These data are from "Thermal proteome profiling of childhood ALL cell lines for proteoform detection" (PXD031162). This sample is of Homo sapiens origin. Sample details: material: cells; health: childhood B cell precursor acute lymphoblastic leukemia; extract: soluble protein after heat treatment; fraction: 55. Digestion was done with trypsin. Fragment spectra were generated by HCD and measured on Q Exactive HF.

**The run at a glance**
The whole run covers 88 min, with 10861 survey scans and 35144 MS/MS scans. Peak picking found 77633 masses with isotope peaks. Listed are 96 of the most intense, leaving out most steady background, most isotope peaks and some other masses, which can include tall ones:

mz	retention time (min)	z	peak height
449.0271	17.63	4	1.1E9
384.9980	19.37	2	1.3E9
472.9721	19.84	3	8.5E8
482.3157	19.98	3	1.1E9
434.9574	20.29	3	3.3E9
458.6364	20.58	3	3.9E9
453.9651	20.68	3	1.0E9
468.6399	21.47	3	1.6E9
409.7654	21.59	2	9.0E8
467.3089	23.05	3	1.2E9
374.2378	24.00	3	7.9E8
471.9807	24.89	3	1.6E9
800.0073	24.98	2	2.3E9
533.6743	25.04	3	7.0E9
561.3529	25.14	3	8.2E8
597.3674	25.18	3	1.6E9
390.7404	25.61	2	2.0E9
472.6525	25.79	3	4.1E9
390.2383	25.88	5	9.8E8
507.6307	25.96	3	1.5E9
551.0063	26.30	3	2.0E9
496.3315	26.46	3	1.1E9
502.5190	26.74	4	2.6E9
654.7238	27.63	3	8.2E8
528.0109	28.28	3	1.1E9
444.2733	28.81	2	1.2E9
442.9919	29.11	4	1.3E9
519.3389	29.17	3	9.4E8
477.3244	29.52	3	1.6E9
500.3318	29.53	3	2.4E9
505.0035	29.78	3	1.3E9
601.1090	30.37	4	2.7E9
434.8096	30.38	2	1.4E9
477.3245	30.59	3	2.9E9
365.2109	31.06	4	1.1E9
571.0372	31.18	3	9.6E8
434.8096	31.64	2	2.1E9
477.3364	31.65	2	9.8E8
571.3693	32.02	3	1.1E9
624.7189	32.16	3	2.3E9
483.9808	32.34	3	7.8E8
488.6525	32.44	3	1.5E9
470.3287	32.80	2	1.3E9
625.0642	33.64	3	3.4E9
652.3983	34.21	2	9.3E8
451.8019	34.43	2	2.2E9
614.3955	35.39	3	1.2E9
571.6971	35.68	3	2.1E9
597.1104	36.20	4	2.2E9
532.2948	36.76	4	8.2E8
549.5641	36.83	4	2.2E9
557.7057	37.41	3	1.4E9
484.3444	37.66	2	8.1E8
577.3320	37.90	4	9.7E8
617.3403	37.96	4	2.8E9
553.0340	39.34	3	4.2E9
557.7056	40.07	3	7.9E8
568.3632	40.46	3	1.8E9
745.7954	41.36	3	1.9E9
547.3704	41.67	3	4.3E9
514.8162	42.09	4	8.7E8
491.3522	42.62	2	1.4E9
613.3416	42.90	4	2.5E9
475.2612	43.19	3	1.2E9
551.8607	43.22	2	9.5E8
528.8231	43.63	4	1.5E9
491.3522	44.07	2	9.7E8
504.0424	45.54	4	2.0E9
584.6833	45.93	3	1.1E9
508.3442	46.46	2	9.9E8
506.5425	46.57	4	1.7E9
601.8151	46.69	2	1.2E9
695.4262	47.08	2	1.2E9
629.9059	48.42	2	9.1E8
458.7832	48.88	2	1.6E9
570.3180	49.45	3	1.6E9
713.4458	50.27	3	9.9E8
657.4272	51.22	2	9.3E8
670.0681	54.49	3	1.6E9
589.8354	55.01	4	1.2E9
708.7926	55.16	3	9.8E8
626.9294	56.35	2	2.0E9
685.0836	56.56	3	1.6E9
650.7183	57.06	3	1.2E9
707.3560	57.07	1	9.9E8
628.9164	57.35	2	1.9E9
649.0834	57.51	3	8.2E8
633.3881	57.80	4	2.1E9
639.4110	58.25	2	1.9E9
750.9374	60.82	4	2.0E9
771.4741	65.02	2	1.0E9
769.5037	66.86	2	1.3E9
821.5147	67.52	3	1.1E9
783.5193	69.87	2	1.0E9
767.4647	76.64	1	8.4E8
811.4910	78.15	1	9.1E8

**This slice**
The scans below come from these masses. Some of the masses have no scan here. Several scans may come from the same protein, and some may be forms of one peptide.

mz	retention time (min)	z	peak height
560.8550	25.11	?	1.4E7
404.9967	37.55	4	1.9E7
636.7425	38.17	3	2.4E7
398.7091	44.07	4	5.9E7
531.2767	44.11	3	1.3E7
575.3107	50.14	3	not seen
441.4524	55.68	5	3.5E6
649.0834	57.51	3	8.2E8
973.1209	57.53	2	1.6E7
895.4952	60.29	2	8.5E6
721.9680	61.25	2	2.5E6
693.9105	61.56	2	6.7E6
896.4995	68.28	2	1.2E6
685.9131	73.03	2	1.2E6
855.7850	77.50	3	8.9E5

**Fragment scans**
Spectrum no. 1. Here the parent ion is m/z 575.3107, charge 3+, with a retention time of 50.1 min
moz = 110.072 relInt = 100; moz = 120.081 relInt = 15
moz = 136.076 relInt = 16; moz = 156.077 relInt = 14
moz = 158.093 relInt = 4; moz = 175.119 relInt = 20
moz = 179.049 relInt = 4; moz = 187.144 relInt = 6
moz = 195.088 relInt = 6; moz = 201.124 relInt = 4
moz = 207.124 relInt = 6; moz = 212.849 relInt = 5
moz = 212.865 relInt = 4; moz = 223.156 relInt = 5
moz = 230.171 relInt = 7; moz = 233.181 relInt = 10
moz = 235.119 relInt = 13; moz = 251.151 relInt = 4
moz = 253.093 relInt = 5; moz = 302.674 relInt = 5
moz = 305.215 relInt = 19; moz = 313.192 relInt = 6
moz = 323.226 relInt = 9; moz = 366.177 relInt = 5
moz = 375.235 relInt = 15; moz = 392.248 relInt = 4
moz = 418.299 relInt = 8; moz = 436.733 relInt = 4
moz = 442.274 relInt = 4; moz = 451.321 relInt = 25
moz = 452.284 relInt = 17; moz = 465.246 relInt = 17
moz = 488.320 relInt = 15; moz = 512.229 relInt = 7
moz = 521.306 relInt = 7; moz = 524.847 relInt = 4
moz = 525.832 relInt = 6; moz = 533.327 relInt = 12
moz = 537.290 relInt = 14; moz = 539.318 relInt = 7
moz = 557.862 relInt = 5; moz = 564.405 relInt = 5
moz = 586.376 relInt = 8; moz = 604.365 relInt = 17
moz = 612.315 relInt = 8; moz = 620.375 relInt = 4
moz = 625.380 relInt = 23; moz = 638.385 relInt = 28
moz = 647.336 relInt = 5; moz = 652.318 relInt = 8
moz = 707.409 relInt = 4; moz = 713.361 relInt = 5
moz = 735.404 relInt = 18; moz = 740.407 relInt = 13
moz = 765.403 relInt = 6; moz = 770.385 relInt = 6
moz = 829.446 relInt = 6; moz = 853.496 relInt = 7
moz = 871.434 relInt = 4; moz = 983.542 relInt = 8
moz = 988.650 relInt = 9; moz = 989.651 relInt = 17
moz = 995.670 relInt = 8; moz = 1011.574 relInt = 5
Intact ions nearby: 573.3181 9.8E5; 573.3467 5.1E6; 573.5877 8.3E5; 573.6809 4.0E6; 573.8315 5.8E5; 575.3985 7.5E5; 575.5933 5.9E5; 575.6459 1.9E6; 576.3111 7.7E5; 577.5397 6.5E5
Assignments: y1 (175.119), y3 (375.235), y4 (488.320), y5 (625.380), y5^2 (313.192), y6 (740.407), y7 (853.496), b1 (452.284), b2 (612.315), b3 (713.361), b4 (770.385), b5 (871.434), y1-NH3 (158.093), int. LDH (366.177), immonium H (110.072), immonium F (120.081), tag ion (305.215)
Ranking:
1. [+304.2071]-FC[+57.0215]TGTLDHISIR (prob. 99%)
From: [F-actin]-monooxygenase MICAL1 (MICAL1, Q8TDZ2)

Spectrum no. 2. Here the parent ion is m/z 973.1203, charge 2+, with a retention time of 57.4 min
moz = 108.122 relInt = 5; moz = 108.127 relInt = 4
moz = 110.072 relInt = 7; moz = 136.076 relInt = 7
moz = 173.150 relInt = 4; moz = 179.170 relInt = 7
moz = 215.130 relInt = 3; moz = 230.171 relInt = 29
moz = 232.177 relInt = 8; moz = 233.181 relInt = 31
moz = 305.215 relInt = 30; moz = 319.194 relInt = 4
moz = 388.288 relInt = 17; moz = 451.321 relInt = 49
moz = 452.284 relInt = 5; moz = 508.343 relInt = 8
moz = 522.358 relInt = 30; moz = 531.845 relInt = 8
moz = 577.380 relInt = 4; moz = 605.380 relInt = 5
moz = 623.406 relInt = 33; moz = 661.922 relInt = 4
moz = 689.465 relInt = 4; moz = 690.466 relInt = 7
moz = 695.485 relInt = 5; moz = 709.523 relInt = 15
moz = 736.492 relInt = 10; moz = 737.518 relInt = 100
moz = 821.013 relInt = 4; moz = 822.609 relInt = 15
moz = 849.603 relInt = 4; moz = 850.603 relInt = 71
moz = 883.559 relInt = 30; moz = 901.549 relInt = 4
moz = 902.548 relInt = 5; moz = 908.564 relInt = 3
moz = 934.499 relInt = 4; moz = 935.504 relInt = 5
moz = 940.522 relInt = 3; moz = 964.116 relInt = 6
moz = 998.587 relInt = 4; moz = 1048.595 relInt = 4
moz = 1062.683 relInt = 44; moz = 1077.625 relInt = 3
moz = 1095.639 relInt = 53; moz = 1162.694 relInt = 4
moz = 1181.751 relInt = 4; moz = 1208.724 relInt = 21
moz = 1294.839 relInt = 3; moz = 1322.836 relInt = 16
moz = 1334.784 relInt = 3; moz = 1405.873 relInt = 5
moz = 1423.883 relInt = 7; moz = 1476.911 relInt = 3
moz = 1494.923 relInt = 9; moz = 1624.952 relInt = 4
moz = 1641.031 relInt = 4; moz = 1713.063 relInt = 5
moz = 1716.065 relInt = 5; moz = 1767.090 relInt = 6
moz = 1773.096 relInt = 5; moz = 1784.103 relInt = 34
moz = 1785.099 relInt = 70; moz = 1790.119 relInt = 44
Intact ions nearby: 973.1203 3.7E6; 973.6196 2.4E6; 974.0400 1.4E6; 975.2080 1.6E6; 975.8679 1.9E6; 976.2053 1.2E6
Assignments: y1 (451.321), y2 (522.358), y3 (623.406), y4 (736.492), y5 (883.559), y6 (998.587), y7 (1095.639), y8 (1208.724), b1 (737.518), b2 (850.603), b4 (1062.683), b4^2 (531.845), b5^2 (605.380), b6 (1322.836), b6^2 (661.922), b7 (1423.883), b8 (1494.923), y7-H2O (1077.625), b7-H2O (1405.873), b8-H2O (1476.911), a1 (709.523), a2 (822.609), a6 (1294.839), parent-H2O^2 (964.116), tag ion (305.215)
Ranking:
1. [+304.2071]-K[+304.2071]LPDFLTAK[+304.2071] (prob. 99%)
From: Apoptosis inhibitor 5 (API5, Q9BZZ5)

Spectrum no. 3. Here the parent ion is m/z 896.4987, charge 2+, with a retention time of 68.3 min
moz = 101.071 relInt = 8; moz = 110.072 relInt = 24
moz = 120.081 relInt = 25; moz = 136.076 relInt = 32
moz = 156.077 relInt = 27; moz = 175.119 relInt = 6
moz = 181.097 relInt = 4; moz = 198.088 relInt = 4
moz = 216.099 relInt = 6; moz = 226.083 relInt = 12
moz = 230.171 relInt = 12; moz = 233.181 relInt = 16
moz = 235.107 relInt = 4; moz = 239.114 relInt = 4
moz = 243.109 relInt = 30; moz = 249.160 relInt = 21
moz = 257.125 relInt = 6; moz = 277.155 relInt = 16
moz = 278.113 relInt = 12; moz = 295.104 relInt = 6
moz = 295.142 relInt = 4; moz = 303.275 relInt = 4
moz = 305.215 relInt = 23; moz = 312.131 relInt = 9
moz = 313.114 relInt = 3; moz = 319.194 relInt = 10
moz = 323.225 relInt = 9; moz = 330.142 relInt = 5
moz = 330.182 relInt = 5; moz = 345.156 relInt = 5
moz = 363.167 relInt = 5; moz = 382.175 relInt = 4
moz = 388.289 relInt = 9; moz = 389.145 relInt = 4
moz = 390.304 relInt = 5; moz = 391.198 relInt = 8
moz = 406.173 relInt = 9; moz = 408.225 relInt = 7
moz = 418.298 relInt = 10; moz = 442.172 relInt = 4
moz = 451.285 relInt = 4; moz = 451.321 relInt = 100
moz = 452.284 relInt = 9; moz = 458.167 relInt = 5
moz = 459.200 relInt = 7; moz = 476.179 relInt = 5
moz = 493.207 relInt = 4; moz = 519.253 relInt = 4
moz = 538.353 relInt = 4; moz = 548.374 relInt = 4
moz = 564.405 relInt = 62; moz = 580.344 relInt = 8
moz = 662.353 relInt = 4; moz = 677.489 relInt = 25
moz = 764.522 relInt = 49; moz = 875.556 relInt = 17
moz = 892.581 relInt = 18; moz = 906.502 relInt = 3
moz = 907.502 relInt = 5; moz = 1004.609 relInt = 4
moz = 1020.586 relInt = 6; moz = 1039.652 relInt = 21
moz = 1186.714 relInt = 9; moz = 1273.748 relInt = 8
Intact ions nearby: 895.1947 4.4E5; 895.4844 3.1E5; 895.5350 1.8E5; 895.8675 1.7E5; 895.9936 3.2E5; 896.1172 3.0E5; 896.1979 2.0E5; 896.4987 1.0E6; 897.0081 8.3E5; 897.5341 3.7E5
Assignments: y1 (451.321), y2 (564.405), y3 (677.489), y4 (764.522), y5 (892.581), y6 (1039.652), y7 (1186.714), y8 (1273.748), b2 (277.155), b3 (391.198), b4 (519.253), y5-NH3 (875.556), a2 (249.160), int. QS-H2O (198.088), int. QS (216.099), int. SF (235.107), int. NQ (243.109), int. YN (278.113), int. NQS-H2O (312.131), int. NQS (330.142), int. QSF-H2O (345.156), int. QSF (363.167), int. SFF (382.175), int. YNQ (406.173), int. YNQS (493.207), immonium Q (101.071), immonium F (120.081), immonium Y (136.076), tag ion (305.215)
Ranking:
1. IYNQSFFQSLLK[+304.2071] (prob. 90%)
From: [F-actin]-monooxygenase MICAL1 (MICAL1, Q8TDZ2)

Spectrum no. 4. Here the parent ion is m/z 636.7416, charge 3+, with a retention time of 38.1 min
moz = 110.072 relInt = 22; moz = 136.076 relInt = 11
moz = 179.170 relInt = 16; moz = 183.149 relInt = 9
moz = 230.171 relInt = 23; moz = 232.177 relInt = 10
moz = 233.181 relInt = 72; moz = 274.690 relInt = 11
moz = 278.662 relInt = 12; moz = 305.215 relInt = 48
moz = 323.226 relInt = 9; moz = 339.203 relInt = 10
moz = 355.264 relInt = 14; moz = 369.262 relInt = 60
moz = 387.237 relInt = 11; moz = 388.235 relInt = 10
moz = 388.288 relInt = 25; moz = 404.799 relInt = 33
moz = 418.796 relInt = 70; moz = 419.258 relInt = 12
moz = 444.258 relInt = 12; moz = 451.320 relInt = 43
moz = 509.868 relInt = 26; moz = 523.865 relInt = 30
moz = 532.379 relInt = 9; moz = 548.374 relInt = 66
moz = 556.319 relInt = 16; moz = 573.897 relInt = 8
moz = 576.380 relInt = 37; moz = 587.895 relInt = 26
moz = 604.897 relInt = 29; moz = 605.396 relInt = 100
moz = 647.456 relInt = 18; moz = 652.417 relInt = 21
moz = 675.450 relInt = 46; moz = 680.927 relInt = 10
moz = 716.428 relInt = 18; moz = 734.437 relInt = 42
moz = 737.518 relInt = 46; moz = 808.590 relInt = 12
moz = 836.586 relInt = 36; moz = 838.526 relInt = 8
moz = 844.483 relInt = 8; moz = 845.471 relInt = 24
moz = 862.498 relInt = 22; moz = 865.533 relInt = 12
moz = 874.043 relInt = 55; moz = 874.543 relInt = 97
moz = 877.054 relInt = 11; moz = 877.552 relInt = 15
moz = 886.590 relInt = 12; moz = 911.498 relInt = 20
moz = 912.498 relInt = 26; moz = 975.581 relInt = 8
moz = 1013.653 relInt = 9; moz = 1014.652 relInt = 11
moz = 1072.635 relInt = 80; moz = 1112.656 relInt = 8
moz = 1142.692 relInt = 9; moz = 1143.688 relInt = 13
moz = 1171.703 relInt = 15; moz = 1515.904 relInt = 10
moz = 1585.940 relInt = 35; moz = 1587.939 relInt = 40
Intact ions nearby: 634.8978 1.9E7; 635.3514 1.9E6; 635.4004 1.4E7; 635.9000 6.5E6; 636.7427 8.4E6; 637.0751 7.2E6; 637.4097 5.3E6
Assignments: y1 (451.320), y2 (548.374), y2^2 (274.690), y3 (605.396), y4 (734.437), y5 (862.498), y6 (975.581), y7 (1072.635), y8 (1171.703), b1 (737.518), b1^2 (369.262), b2 (836.586), b2^2 (418.796), b4^2 (523.865), b5^2 (587.895), b6^2 (652.417), b7^2 (680.927), y4-H2O (716.428), y5-H2O (844.483), y5-NH3 (845.471), a2 (808.590), int. PLQ (339.203), tag ion (305.215)
Ranking:
1. [+304.2071]-K[+304.2071]VPLQEGPK[+304.2071] (prob. 99%)
From: Tyrosine-protein phosphatase non-receptor type 12 (PTPN12, Q05209)

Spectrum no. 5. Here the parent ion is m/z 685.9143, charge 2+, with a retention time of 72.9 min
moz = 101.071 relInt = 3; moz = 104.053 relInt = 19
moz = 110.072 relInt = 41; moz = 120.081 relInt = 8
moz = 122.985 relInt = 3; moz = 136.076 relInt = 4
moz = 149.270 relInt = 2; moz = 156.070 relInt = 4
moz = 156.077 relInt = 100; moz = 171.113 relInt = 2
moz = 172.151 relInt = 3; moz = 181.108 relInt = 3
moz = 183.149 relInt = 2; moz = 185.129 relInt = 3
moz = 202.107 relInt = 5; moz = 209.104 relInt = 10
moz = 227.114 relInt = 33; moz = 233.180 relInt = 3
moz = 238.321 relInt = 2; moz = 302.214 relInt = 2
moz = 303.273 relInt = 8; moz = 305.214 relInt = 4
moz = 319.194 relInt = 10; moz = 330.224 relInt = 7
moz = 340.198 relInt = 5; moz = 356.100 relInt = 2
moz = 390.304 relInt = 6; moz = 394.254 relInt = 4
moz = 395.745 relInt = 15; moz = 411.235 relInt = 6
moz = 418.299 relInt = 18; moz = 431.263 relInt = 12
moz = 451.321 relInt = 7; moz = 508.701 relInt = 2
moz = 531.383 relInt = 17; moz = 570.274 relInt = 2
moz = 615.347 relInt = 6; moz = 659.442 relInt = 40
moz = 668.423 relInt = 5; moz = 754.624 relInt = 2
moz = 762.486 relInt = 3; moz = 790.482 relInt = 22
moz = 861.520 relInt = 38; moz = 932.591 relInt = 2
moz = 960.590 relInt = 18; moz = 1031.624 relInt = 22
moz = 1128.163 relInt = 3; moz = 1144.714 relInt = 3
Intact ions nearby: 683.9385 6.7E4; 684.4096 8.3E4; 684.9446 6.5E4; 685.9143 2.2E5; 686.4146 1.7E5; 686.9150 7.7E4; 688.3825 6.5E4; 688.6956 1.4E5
Assignments: y1 (156.077), y2 (227.114), y3 (340.198), y4 (411.235), b1 (418.299), b2 (531.383), b3 (659.442), b4 (790.482), b5 (861.520), b6 (960.590), b7 (1031.624), b8 (1144.714), y2-H2O (209.104), a1 (390.304), a4 (762.486), a6 (932.591), int. AV (171.113), int. AL (185.129), immonium Q (101.071), immonium M (104.053), immonium H (110.072), tag ion (305.214)
Ranking:
1. [+304.2071]-LIQMAVALAH (prob. 99%)
From: 2',5'-phosphodiesterase 12 (PDE12, Q6L8Q7)

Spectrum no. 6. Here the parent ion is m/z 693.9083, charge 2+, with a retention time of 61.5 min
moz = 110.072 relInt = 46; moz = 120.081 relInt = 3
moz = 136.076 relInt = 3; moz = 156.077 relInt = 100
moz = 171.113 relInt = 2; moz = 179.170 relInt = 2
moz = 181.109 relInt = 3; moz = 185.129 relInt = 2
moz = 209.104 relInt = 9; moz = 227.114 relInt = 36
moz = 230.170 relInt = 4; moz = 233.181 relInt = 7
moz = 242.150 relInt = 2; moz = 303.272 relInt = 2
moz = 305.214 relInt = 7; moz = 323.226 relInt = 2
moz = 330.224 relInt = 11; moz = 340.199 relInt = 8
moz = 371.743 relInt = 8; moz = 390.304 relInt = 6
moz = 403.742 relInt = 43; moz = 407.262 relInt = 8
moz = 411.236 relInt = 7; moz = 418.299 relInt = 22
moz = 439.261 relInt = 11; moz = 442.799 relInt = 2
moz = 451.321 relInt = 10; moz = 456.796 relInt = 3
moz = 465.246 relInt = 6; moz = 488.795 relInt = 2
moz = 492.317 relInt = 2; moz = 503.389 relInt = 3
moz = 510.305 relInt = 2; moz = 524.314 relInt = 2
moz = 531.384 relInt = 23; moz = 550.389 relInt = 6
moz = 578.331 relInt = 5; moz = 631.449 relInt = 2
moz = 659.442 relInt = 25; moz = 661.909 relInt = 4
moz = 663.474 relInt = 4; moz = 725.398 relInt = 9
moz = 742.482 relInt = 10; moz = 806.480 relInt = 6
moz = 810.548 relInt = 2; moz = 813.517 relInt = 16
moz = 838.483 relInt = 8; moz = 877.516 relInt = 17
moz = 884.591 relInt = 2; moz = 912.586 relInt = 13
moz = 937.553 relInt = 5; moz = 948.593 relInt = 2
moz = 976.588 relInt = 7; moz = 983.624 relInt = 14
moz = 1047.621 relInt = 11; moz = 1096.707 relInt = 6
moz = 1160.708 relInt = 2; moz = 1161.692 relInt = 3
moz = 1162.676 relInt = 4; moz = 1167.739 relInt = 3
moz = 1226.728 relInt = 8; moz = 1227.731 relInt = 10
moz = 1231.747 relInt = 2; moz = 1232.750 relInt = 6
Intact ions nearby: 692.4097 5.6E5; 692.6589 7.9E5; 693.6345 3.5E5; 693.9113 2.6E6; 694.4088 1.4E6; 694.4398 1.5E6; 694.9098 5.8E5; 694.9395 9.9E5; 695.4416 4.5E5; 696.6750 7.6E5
Against scan 5, the neutral mass is about 15.99 Da heavier. The peaks in common include that scan's b1, b2, b3, y1, y2, y3 and y4. Moved by the same mass: scan 5's b4 to 806.480, b5 to 877.516, b6 to 976.588, b7 to 1047.621, b8 to 1160.708.
Assignments: y1 (156.077), y2 (227.114), y3 (340.199), y4 (411.236), y5 (510.305), b1 (418.299), b2 (531.384), b3 (659.442), b4 (806.480), b5 (877.516), b6 (976.588), b7 (1047.621), b8 (1160.708), b9 (1231.747), y2-H2O (209.104), b4-CH4SO (742.482), b5-CH4SO (813.517), b6-CH4SO (912.586), b7-CH4SO (983.624), b8-CH4SO (1096.707), b9-CH4SO (1167.739), a1 (390.304), a2 (503.389), a3 (631.449), a6 (948.593), parent-CH4SO^2 (661.909), int. AV (171.113), int. AL (185.129), int. IQ (242.150), immonium H (110.072), tag ion (305.214)
Ranking:
1. [+304.2071]-LIQM[+15.9949]AVALAH (prob. 99%)
From: 2',5'-phosphodiesterase 12 (PDE12, Q6L8Q7)

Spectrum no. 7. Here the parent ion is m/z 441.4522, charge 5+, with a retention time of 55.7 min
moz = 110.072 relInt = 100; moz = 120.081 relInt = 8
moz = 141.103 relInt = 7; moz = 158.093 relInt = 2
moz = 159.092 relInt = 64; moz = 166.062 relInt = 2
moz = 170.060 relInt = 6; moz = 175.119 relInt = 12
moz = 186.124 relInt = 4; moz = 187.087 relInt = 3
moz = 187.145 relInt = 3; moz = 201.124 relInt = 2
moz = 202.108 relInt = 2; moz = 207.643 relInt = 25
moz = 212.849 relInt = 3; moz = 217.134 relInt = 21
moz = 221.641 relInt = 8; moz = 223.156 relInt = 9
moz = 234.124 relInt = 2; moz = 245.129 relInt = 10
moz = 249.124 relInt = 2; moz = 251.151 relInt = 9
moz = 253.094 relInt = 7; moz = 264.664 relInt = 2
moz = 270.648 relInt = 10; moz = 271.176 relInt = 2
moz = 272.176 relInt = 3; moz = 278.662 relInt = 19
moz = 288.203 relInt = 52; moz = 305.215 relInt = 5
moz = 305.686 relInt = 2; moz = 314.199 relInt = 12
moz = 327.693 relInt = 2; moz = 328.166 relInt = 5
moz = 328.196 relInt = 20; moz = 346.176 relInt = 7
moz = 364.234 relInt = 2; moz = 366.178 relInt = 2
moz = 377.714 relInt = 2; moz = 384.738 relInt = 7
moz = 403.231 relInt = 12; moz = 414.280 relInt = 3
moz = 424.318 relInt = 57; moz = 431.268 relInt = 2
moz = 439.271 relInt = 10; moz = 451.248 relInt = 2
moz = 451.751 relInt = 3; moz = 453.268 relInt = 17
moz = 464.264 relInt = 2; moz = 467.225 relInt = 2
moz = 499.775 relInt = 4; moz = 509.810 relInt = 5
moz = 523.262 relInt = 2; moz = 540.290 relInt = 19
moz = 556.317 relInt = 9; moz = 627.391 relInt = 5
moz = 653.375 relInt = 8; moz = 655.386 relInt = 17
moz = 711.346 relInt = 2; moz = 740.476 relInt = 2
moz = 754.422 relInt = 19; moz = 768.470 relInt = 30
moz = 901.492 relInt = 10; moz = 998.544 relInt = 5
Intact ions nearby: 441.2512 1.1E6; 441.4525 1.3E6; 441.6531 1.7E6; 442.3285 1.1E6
Assignments: y1 (175.119), y2 (288.203), y3 (403.231), y4 (540.290), y4^2 (270.648), y5 (653.375), y6 (754.422), y6^2 (377.714), y7 (901.492), y7^2 (451.248), y8 (998.544), y8^2 (499.775), b1^2 (221.641), b2 (556.317), b2^2 (278.662), b3 (655.386), b3^2 (328.196), b4 (768.470), b4^2 (384.738), b5^2 (453.268), b6^2 (509.810), y1-NH3 (158.093), y2-NH3 (271.176), y4-NH3 (523.262), a1 (414.280), a3 (627.391), a4 (740.476), int. PF-CO (217.134), int. LH-CO (223.156), int. PF (245.129), int. FT (249.124), int. LH (251.151), int. HD (253.094), int. PFT-H2O (328.166), int. PFT (346.176), int. LHL (364.234), int. IHD (366.178), int. NVLH (464.264), int. TIHD (467.225), int. PFTIHD (711.346), immonium H (110.072), immonium F (120.081), immonium W (159.092), tag ion (305.215), y7^2 iso1 (451.751)
Ranking:
1. [+304.2071]-HNVLHLWPFTIHDLR picked at isotope +1 (prob. 99%)
From: [F-actin]-monooxygenase MICAL1 (MICAL1, Q8TDZ2)

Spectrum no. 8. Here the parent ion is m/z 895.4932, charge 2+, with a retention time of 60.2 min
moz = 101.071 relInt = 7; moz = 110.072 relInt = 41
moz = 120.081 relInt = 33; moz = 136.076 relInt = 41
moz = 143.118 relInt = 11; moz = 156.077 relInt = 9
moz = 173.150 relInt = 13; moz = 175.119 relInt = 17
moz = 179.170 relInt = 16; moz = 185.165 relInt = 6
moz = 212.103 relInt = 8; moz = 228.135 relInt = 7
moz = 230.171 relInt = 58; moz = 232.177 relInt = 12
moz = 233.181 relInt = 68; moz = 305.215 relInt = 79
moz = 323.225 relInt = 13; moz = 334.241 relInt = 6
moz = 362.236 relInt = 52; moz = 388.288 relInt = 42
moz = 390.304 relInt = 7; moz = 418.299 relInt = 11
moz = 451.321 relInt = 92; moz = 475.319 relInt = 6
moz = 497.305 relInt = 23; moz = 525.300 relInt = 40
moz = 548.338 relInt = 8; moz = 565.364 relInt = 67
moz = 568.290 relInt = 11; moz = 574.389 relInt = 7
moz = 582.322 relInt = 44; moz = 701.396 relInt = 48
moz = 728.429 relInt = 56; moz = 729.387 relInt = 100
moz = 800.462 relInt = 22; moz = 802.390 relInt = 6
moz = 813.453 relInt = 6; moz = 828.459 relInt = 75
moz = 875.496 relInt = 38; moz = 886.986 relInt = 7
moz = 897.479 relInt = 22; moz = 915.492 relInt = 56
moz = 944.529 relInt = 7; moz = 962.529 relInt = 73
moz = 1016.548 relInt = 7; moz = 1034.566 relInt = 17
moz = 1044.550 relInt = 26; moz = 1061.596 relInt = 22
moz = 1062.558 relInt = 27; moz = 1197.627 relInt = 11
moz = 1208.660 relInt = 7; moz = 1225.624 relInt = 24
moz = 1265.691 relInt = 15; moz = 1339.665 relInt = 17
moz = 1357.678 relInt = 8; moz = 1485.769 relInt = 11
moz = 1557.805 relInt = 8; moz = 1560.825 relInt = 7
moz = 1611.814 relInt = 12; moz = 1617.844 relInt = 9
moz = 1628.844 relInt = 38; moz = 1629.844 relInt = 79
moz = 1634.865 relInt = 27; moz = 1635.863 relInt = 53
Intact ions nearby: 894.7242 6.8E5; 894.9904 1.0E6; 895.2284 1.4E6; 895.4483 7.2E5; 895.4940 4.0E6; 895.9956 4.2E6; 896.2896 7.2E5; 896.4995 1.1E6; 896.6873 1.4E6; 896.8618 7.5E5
Assignments: y1 (451.321), y2 (565.364), y3 (728.429), y4 (875.496), y5 (962.529), y6 (1061.596), y7 (1208.660), y8 (1265.691), b1 (362.236), b2 (525.300), b3 (582.322), b4 (729.387), b5 (828.459), b6 (915.492), b7 (1062.558), b8 (1225.624), b9 (1339.665), y2-NH3 (548.338), b6-H2O (897.479), b7-H2O (1044.550), a1 (334.241), a2 (497.305), a4 (701.396), a5 (800.462), a7 (1034.566), a8 (1197.627), parent-NH3^2 (886.986), immonium F (120.081), immonium Y (136.076), tag ion (305.215)
Ranking:
1. [+304.2071]-GYGFVSFYNK[+304.2071] (prob. 99%)
From: Nucleolysin TIAR (TIAL1, Q01085)

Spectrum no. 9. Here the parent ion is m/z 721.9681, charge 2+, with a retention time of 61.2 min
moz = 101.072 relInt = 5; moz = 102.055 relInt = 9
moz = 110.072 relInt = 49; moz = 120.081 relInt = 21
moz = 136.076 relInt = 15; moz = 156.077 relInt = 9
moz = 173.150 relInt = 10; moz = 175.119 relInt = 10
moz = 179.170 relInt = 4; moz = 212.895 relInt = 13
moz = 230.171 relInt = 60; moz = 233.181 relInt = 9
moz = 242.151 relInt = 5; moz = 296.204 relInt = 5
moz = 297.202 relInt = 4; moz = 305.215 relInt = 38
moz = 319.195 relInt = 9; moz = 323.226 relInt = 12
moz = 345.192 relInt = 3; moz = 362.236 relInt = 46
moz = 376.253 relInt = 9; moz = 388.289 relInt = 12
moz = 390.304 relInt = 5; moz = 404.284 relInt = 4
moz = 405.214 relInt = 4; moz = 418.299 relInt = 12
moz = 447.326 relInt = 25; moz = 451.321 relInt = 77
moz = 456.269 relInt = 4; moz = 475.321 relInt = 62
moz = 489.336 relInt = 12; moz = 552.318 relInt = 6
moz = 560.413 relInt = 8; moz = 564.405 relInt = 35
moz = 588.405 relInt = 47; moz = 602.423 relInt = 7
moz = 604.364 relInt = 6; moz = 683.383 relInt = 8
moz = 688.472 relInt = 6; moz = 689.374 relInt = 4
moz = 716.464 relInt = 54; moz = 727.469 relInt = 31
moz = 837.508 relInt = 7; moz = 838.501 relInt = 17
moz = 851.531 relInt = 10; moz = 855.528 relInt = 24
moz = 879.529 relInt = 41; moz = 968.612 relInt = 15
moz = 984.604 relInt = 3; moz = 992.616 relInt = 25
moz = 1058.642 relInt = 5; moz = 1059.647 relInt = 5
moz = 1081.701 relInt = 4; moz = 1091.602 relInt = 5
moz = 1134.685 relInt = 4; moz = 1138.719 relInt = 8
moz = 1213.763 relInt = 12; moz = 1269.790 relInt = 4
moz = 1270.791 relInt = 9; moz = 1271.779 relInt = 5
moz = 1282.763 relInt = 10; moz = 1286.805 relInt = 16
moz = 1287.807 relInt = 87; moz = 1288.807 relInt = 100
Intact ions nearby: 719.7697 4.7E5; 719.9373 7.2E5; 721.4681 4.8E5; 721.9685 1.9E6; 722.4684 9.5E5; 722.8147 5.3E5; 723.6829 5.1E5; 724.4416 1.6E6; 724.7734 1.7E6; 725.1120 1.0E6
Assignments: y1 (451.321), y2 (564.405), y3 (727.469), y4 (855.528), y5 (968.612), y6 (1081.701), b1 (362.236), b2 (475.321), b3 (588.405), b4 (716.464), b5 (879.529), b6 (992.616), y4-NH3 (838.501), a2 (447.326), a3 (560.413), a4 (688.472), a5 (851.531), int. IQ (242.151), int. IQY (405.214), immonium Q (101.072), immonium Y (136.076), tag ion (305.215)
Ranking:
1. [+304.2071]-GIIQYLK[+304.2071] (prob. 99%)
From: Endoplasmic reticulum aminopeptidase 2 (ERAP2, Q6P179)

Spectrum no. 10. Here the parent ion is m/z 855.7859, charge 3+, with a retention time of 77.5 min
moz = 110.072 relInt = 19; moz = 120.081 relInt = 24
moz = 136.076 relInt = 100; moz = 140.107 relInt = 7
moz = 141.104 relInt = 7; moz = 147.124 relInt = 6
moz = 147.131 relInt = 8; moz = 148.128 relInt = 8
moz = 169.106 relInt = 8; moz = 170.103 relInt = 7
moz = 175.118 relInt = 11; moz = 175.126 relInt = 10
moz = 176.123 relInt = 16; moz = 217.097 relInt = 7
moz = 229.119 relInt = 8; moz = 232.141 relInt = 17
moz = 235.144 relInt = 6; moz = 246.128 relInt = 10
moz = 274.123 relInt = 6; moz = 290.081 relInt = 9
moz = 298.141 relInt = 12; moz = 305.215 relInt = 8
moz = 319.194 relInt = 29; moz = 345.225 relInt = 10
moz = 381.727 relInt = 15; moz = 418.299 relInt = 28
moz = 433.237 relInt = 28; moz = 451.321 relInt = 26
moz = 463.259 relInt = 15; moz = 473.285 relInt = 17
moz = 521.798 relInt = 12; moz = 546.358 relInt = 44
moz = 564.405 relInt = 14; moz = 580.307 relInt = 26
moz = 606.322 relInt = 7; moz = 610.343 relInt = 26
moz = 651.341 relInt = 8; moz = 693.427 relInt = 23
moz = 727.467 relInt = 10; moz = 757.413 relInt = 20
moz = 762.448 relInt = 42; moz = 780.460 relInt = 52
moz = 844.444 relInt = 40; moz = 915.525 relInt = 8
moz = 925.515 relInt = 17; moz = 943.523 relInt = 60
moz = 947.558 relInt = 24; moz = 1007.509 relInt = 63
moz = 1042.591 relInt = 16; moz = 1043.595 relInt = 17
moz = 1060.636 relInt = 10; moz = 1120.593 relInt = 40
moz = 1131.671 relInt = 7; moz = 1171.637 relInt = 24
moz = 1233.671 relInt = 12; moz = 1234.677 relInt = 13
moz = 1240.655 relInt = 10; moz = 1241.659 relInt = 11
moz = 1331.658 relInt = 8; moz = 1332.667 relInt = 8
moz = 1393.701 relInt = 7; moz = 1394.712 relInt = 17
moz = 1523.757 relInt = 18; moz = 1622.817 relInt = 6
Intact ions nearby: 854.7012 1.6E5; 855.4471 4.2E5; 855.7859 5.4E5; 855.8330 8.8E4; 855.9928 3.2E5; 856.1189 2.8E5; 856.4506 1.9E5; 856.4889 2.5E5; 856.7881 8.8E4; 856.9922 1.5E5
Assignments: y1 (175.118), y2 (232.141), y3 (345.225), y4 (473.285), y5 (610.343), y6 (757.413), y7 (844.444), y8 (1007.509), y9 (1120.593), y10 (1233.671), y11 (1393.701), b1 (418.299), b2 (546.358), b3 (693.427), b4 (780.460), b5 (943.523), b6 (1042.591), b7 (1171.637), b8 (1331.658), b4-H2O (762.448), b5-H2O (925.515), a5 (915.525), int. VE (229.119), int. C[+57.0215]L-CO (246.128), int. C[+57.0215]L (274.123), int. EC[+57.0215] (290.081), immonium H (110.072), immonium F (120.081), immonium Y (136.076), tag ion (305.215), b6 iso1 (1043.595), y10 iso1 (1234.677), b8 iso1 (1332.667), y11 iso1 (1394.712)
Ranking:
1. [+304.2071]-LQFSYVEC[+57.0215]LLYSFHQLGR picked at isotope +1 (prob. 99%)
From: Apoptosis inhibitor 5 (API5, Q9BZZ5)

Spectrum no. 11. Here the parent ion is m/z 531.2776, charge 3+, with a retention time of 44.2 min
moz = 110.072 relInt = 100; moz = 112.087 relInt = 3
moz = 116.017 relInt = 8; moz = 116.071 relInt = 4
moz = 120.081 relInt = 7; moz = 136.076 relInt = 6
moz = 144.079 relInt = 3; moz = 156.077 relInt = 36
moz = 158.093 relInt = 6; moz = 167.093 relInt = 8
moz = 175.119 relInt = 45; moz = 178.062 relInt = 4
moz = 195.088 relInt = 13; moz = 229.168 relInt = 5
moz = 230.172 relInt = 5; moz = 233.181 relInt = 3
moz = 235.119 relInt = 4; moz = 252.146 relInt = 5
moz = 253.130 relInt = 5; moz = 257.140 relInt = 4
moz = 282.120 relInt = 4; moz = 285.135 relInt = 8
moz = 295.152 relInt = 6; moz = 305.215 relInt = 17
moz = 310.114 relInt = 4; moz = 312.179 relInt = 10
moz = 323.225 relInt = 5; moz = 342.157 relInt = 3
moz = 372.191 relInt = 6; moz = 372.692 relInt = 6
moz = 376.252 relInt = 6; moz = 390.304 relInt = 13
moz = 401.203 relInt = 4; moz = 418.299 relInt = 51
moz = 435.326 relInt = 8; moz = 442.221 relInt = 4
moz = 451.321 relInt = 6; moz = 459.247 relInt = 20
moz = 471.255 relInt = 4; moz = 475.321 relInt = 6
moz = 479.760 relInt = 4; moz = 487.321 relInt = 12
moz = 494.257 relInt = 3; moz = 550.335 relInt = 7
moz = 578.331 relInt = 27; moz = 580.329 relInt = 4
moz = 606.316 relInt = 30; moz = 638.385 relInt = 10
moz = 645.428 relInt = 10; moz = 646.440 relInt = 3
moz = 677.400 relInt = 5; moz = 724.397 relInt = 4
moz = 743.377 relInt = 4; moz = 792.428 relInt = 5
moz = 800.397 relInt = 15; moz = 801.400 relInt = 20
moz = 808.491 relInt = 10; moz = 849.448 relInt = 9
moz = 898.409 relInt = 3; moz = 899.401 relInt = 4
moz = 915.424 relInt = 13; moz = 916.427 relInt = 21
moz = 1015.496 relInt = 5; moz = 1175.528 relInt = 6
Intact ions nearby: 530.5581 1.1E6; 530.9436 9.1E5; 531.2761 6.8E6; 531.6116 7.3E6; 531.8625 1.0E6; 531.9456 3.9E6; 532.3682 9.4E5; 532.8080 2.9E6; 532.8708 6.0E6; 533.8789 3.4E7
Assignments: y1 (175.119), y2 (312.179), y3 (459.247), y4 (606.316), y5 (743.377), y5^2 (372.191), y6 (800.397), y7 (915.424), b1 (418.299), b2 (578.331), b3 (677.400), b4 (792.428), b5 (849.448), y1-NH3 (158.093), y2-NH3 (295.152), y3-NH3 (442.221), a1 (390.304), a2 (550.335), int. GH-CO (167.093), int. GH (195.088), int. HF-CO (257.140), int. HF (285.135), int. N[+0.9840]GH (310.114), int. GHF (342.157), immonium H (110.072), immonium R-NH3 (112.087), immonium F (120.081), tag ion (305.215)
Ranking:
1. [+304.2071]-LC[+57.0215]VN[+0.9840]GHFFHR (prob. 99%)
From: [F-actin]-monooxygenase MICAL1 (MICAL1, Q8TDZ2)

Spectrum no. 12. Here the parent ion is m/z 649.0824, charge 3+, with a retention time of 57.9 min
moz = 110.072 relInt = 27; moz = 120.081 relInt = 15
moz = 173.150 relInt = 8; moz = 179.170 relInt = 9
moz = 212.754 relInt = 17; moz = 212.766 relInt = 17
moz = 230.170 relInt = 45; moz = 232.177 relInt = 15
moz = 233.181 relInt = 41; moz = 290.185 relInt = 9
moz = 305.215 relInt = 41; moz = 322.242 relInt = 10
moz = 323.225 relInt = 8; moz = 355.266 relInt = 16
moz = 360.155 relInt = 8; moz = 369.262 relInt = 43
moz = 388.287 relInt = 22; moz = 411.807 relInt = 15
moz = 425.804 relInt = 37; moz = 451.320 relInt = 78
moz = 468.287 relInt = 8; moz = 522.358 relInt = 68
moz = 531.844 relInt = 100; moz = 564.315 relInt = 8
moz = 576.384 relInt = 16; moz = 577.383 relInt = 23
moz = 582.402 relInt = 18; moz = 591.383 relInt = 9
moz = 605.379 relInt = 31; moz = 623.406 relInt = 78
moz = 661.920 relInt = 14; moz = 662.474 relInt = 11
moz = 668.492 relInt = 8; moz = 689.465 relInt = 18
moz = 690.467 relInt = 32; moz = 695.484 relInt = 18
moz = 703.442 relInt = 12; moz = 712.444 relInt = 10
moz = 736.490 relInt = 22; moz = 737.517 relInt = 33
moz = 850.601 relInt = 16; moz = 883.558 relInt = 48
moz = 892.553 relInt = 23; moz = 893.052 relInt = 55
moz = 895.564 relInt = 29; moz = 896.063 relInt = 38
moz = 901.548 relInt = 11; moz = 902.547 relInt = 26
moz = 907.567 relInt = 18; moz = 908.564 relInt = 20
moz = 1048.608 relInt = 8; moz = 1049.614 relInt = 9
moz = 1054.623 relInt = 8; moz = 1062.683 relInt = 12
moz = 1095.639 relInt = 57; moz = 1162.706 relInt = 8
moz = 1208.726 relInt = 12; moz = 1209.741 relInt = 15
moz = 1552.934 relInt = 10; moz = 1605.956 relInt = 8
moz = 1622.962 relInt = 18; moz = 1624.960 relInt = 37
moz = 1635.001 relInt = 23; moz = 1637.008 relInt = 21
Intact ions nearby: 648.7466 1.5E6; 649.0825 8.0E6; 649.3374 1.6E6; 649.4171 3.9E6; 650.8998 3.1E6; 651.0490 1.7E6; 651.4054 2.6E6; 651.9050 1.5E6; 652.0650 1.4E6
The same neutral mass as scan 2, at another charge and at about the same time. Shared peaks include scan 2's b6^2, y1, y2, y3, y4, y5, y7 and y8.
Assignments: y1 (451.320), y2 (522.358), y3 (623.406), y4 (736.490), y5 (883.558), y7 (1095.639), y8 (1208.726), b1 (737.517), b1^2 (369.262), b2 (850.601), b2^2 (425.804), b4 (1062.683), b4^2 (531.844), b5 (1209.741), b5^2 (605.379), b6^2 (661.920), b7^2 (712.444), b7-H2O^2 (703.442), int. PDF (360.155), immonium F (120.081), tag ion (305.215)
Ranking:
1. [+304.2071]-K[+304.2071]LPDFLTAK[+304.2071] (prob. 99%)
From: Apoptosis inhibitor 5 (API5, Q9BZZ5)

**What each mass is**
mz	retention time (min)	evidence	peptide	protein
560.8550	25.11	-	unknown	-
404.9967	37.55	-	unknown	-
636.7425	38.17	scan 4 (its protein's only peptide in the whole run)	[+304.2071]-K[+304.2071]VPLQEGPK[+304.2071]	PTPN12 (rests on one peptide)
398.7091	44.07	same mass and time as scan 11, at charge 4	[+304.2071]-LC[+57.0215]VN[+0.9840]GHFFHR	MICAL1
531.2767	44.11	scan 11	[+304.2071]-LC[+57.0215]VN[+0.9840]GHFFHR	MICAL1
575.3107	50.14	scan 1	[+304.2071]-FC[+57.0215]TGTLDHISIR	MICAL1
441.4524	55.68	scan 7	[+304.2071]-HNVLHLWPFTIHDLR picked at isotope +1	MICAL1
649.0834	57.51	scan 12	[+304.2071]-K[+304.2071]LPDFLTAK[+304.2071]	API5
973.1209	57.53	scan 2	[+304.2071]-K[+304.2071]LPDFLTAK[+304.2071]	API5
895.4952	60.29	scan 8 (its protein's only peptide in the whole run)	[+304.2071]-GYGFVSFYNK[+304.2071]	TIAL1 (rests on one peptide)
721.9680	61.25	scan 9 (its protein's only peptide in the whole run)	[+304.2071]-GIIQYLK[+304.2071]	ERAP2 (rests on one peptide)
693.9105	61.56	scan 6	[+304.2071]-LIQM[+15.9949]AVALAH	PDE12
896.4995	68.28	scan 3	IYNQSFFQSLLK[+304.2071]	MICAL1
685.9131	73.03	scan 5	[+304.2071]-LIQMAVALAH	PDE12
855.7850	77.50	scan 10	[+304.2071]-LQFSYVEC[+57.0215]LLYSFHQLGR picked at isotope +1	API5

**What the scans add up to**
- Scans 1, 3, 7 and 11: 4 peptides of [F-actin]-monooxygenase MICAL1 (MICAL1, Q8TDZ2). These scans cover residues 122-136, 147-158, 264-275 and 710-719 of its 1067 residues.
- Scans 2, 10 and 12: 2 peptides of Apoptosis inhibitor 5 (API5, Q9BZZ5). These scans cover residues 338-364 of its 524 residues.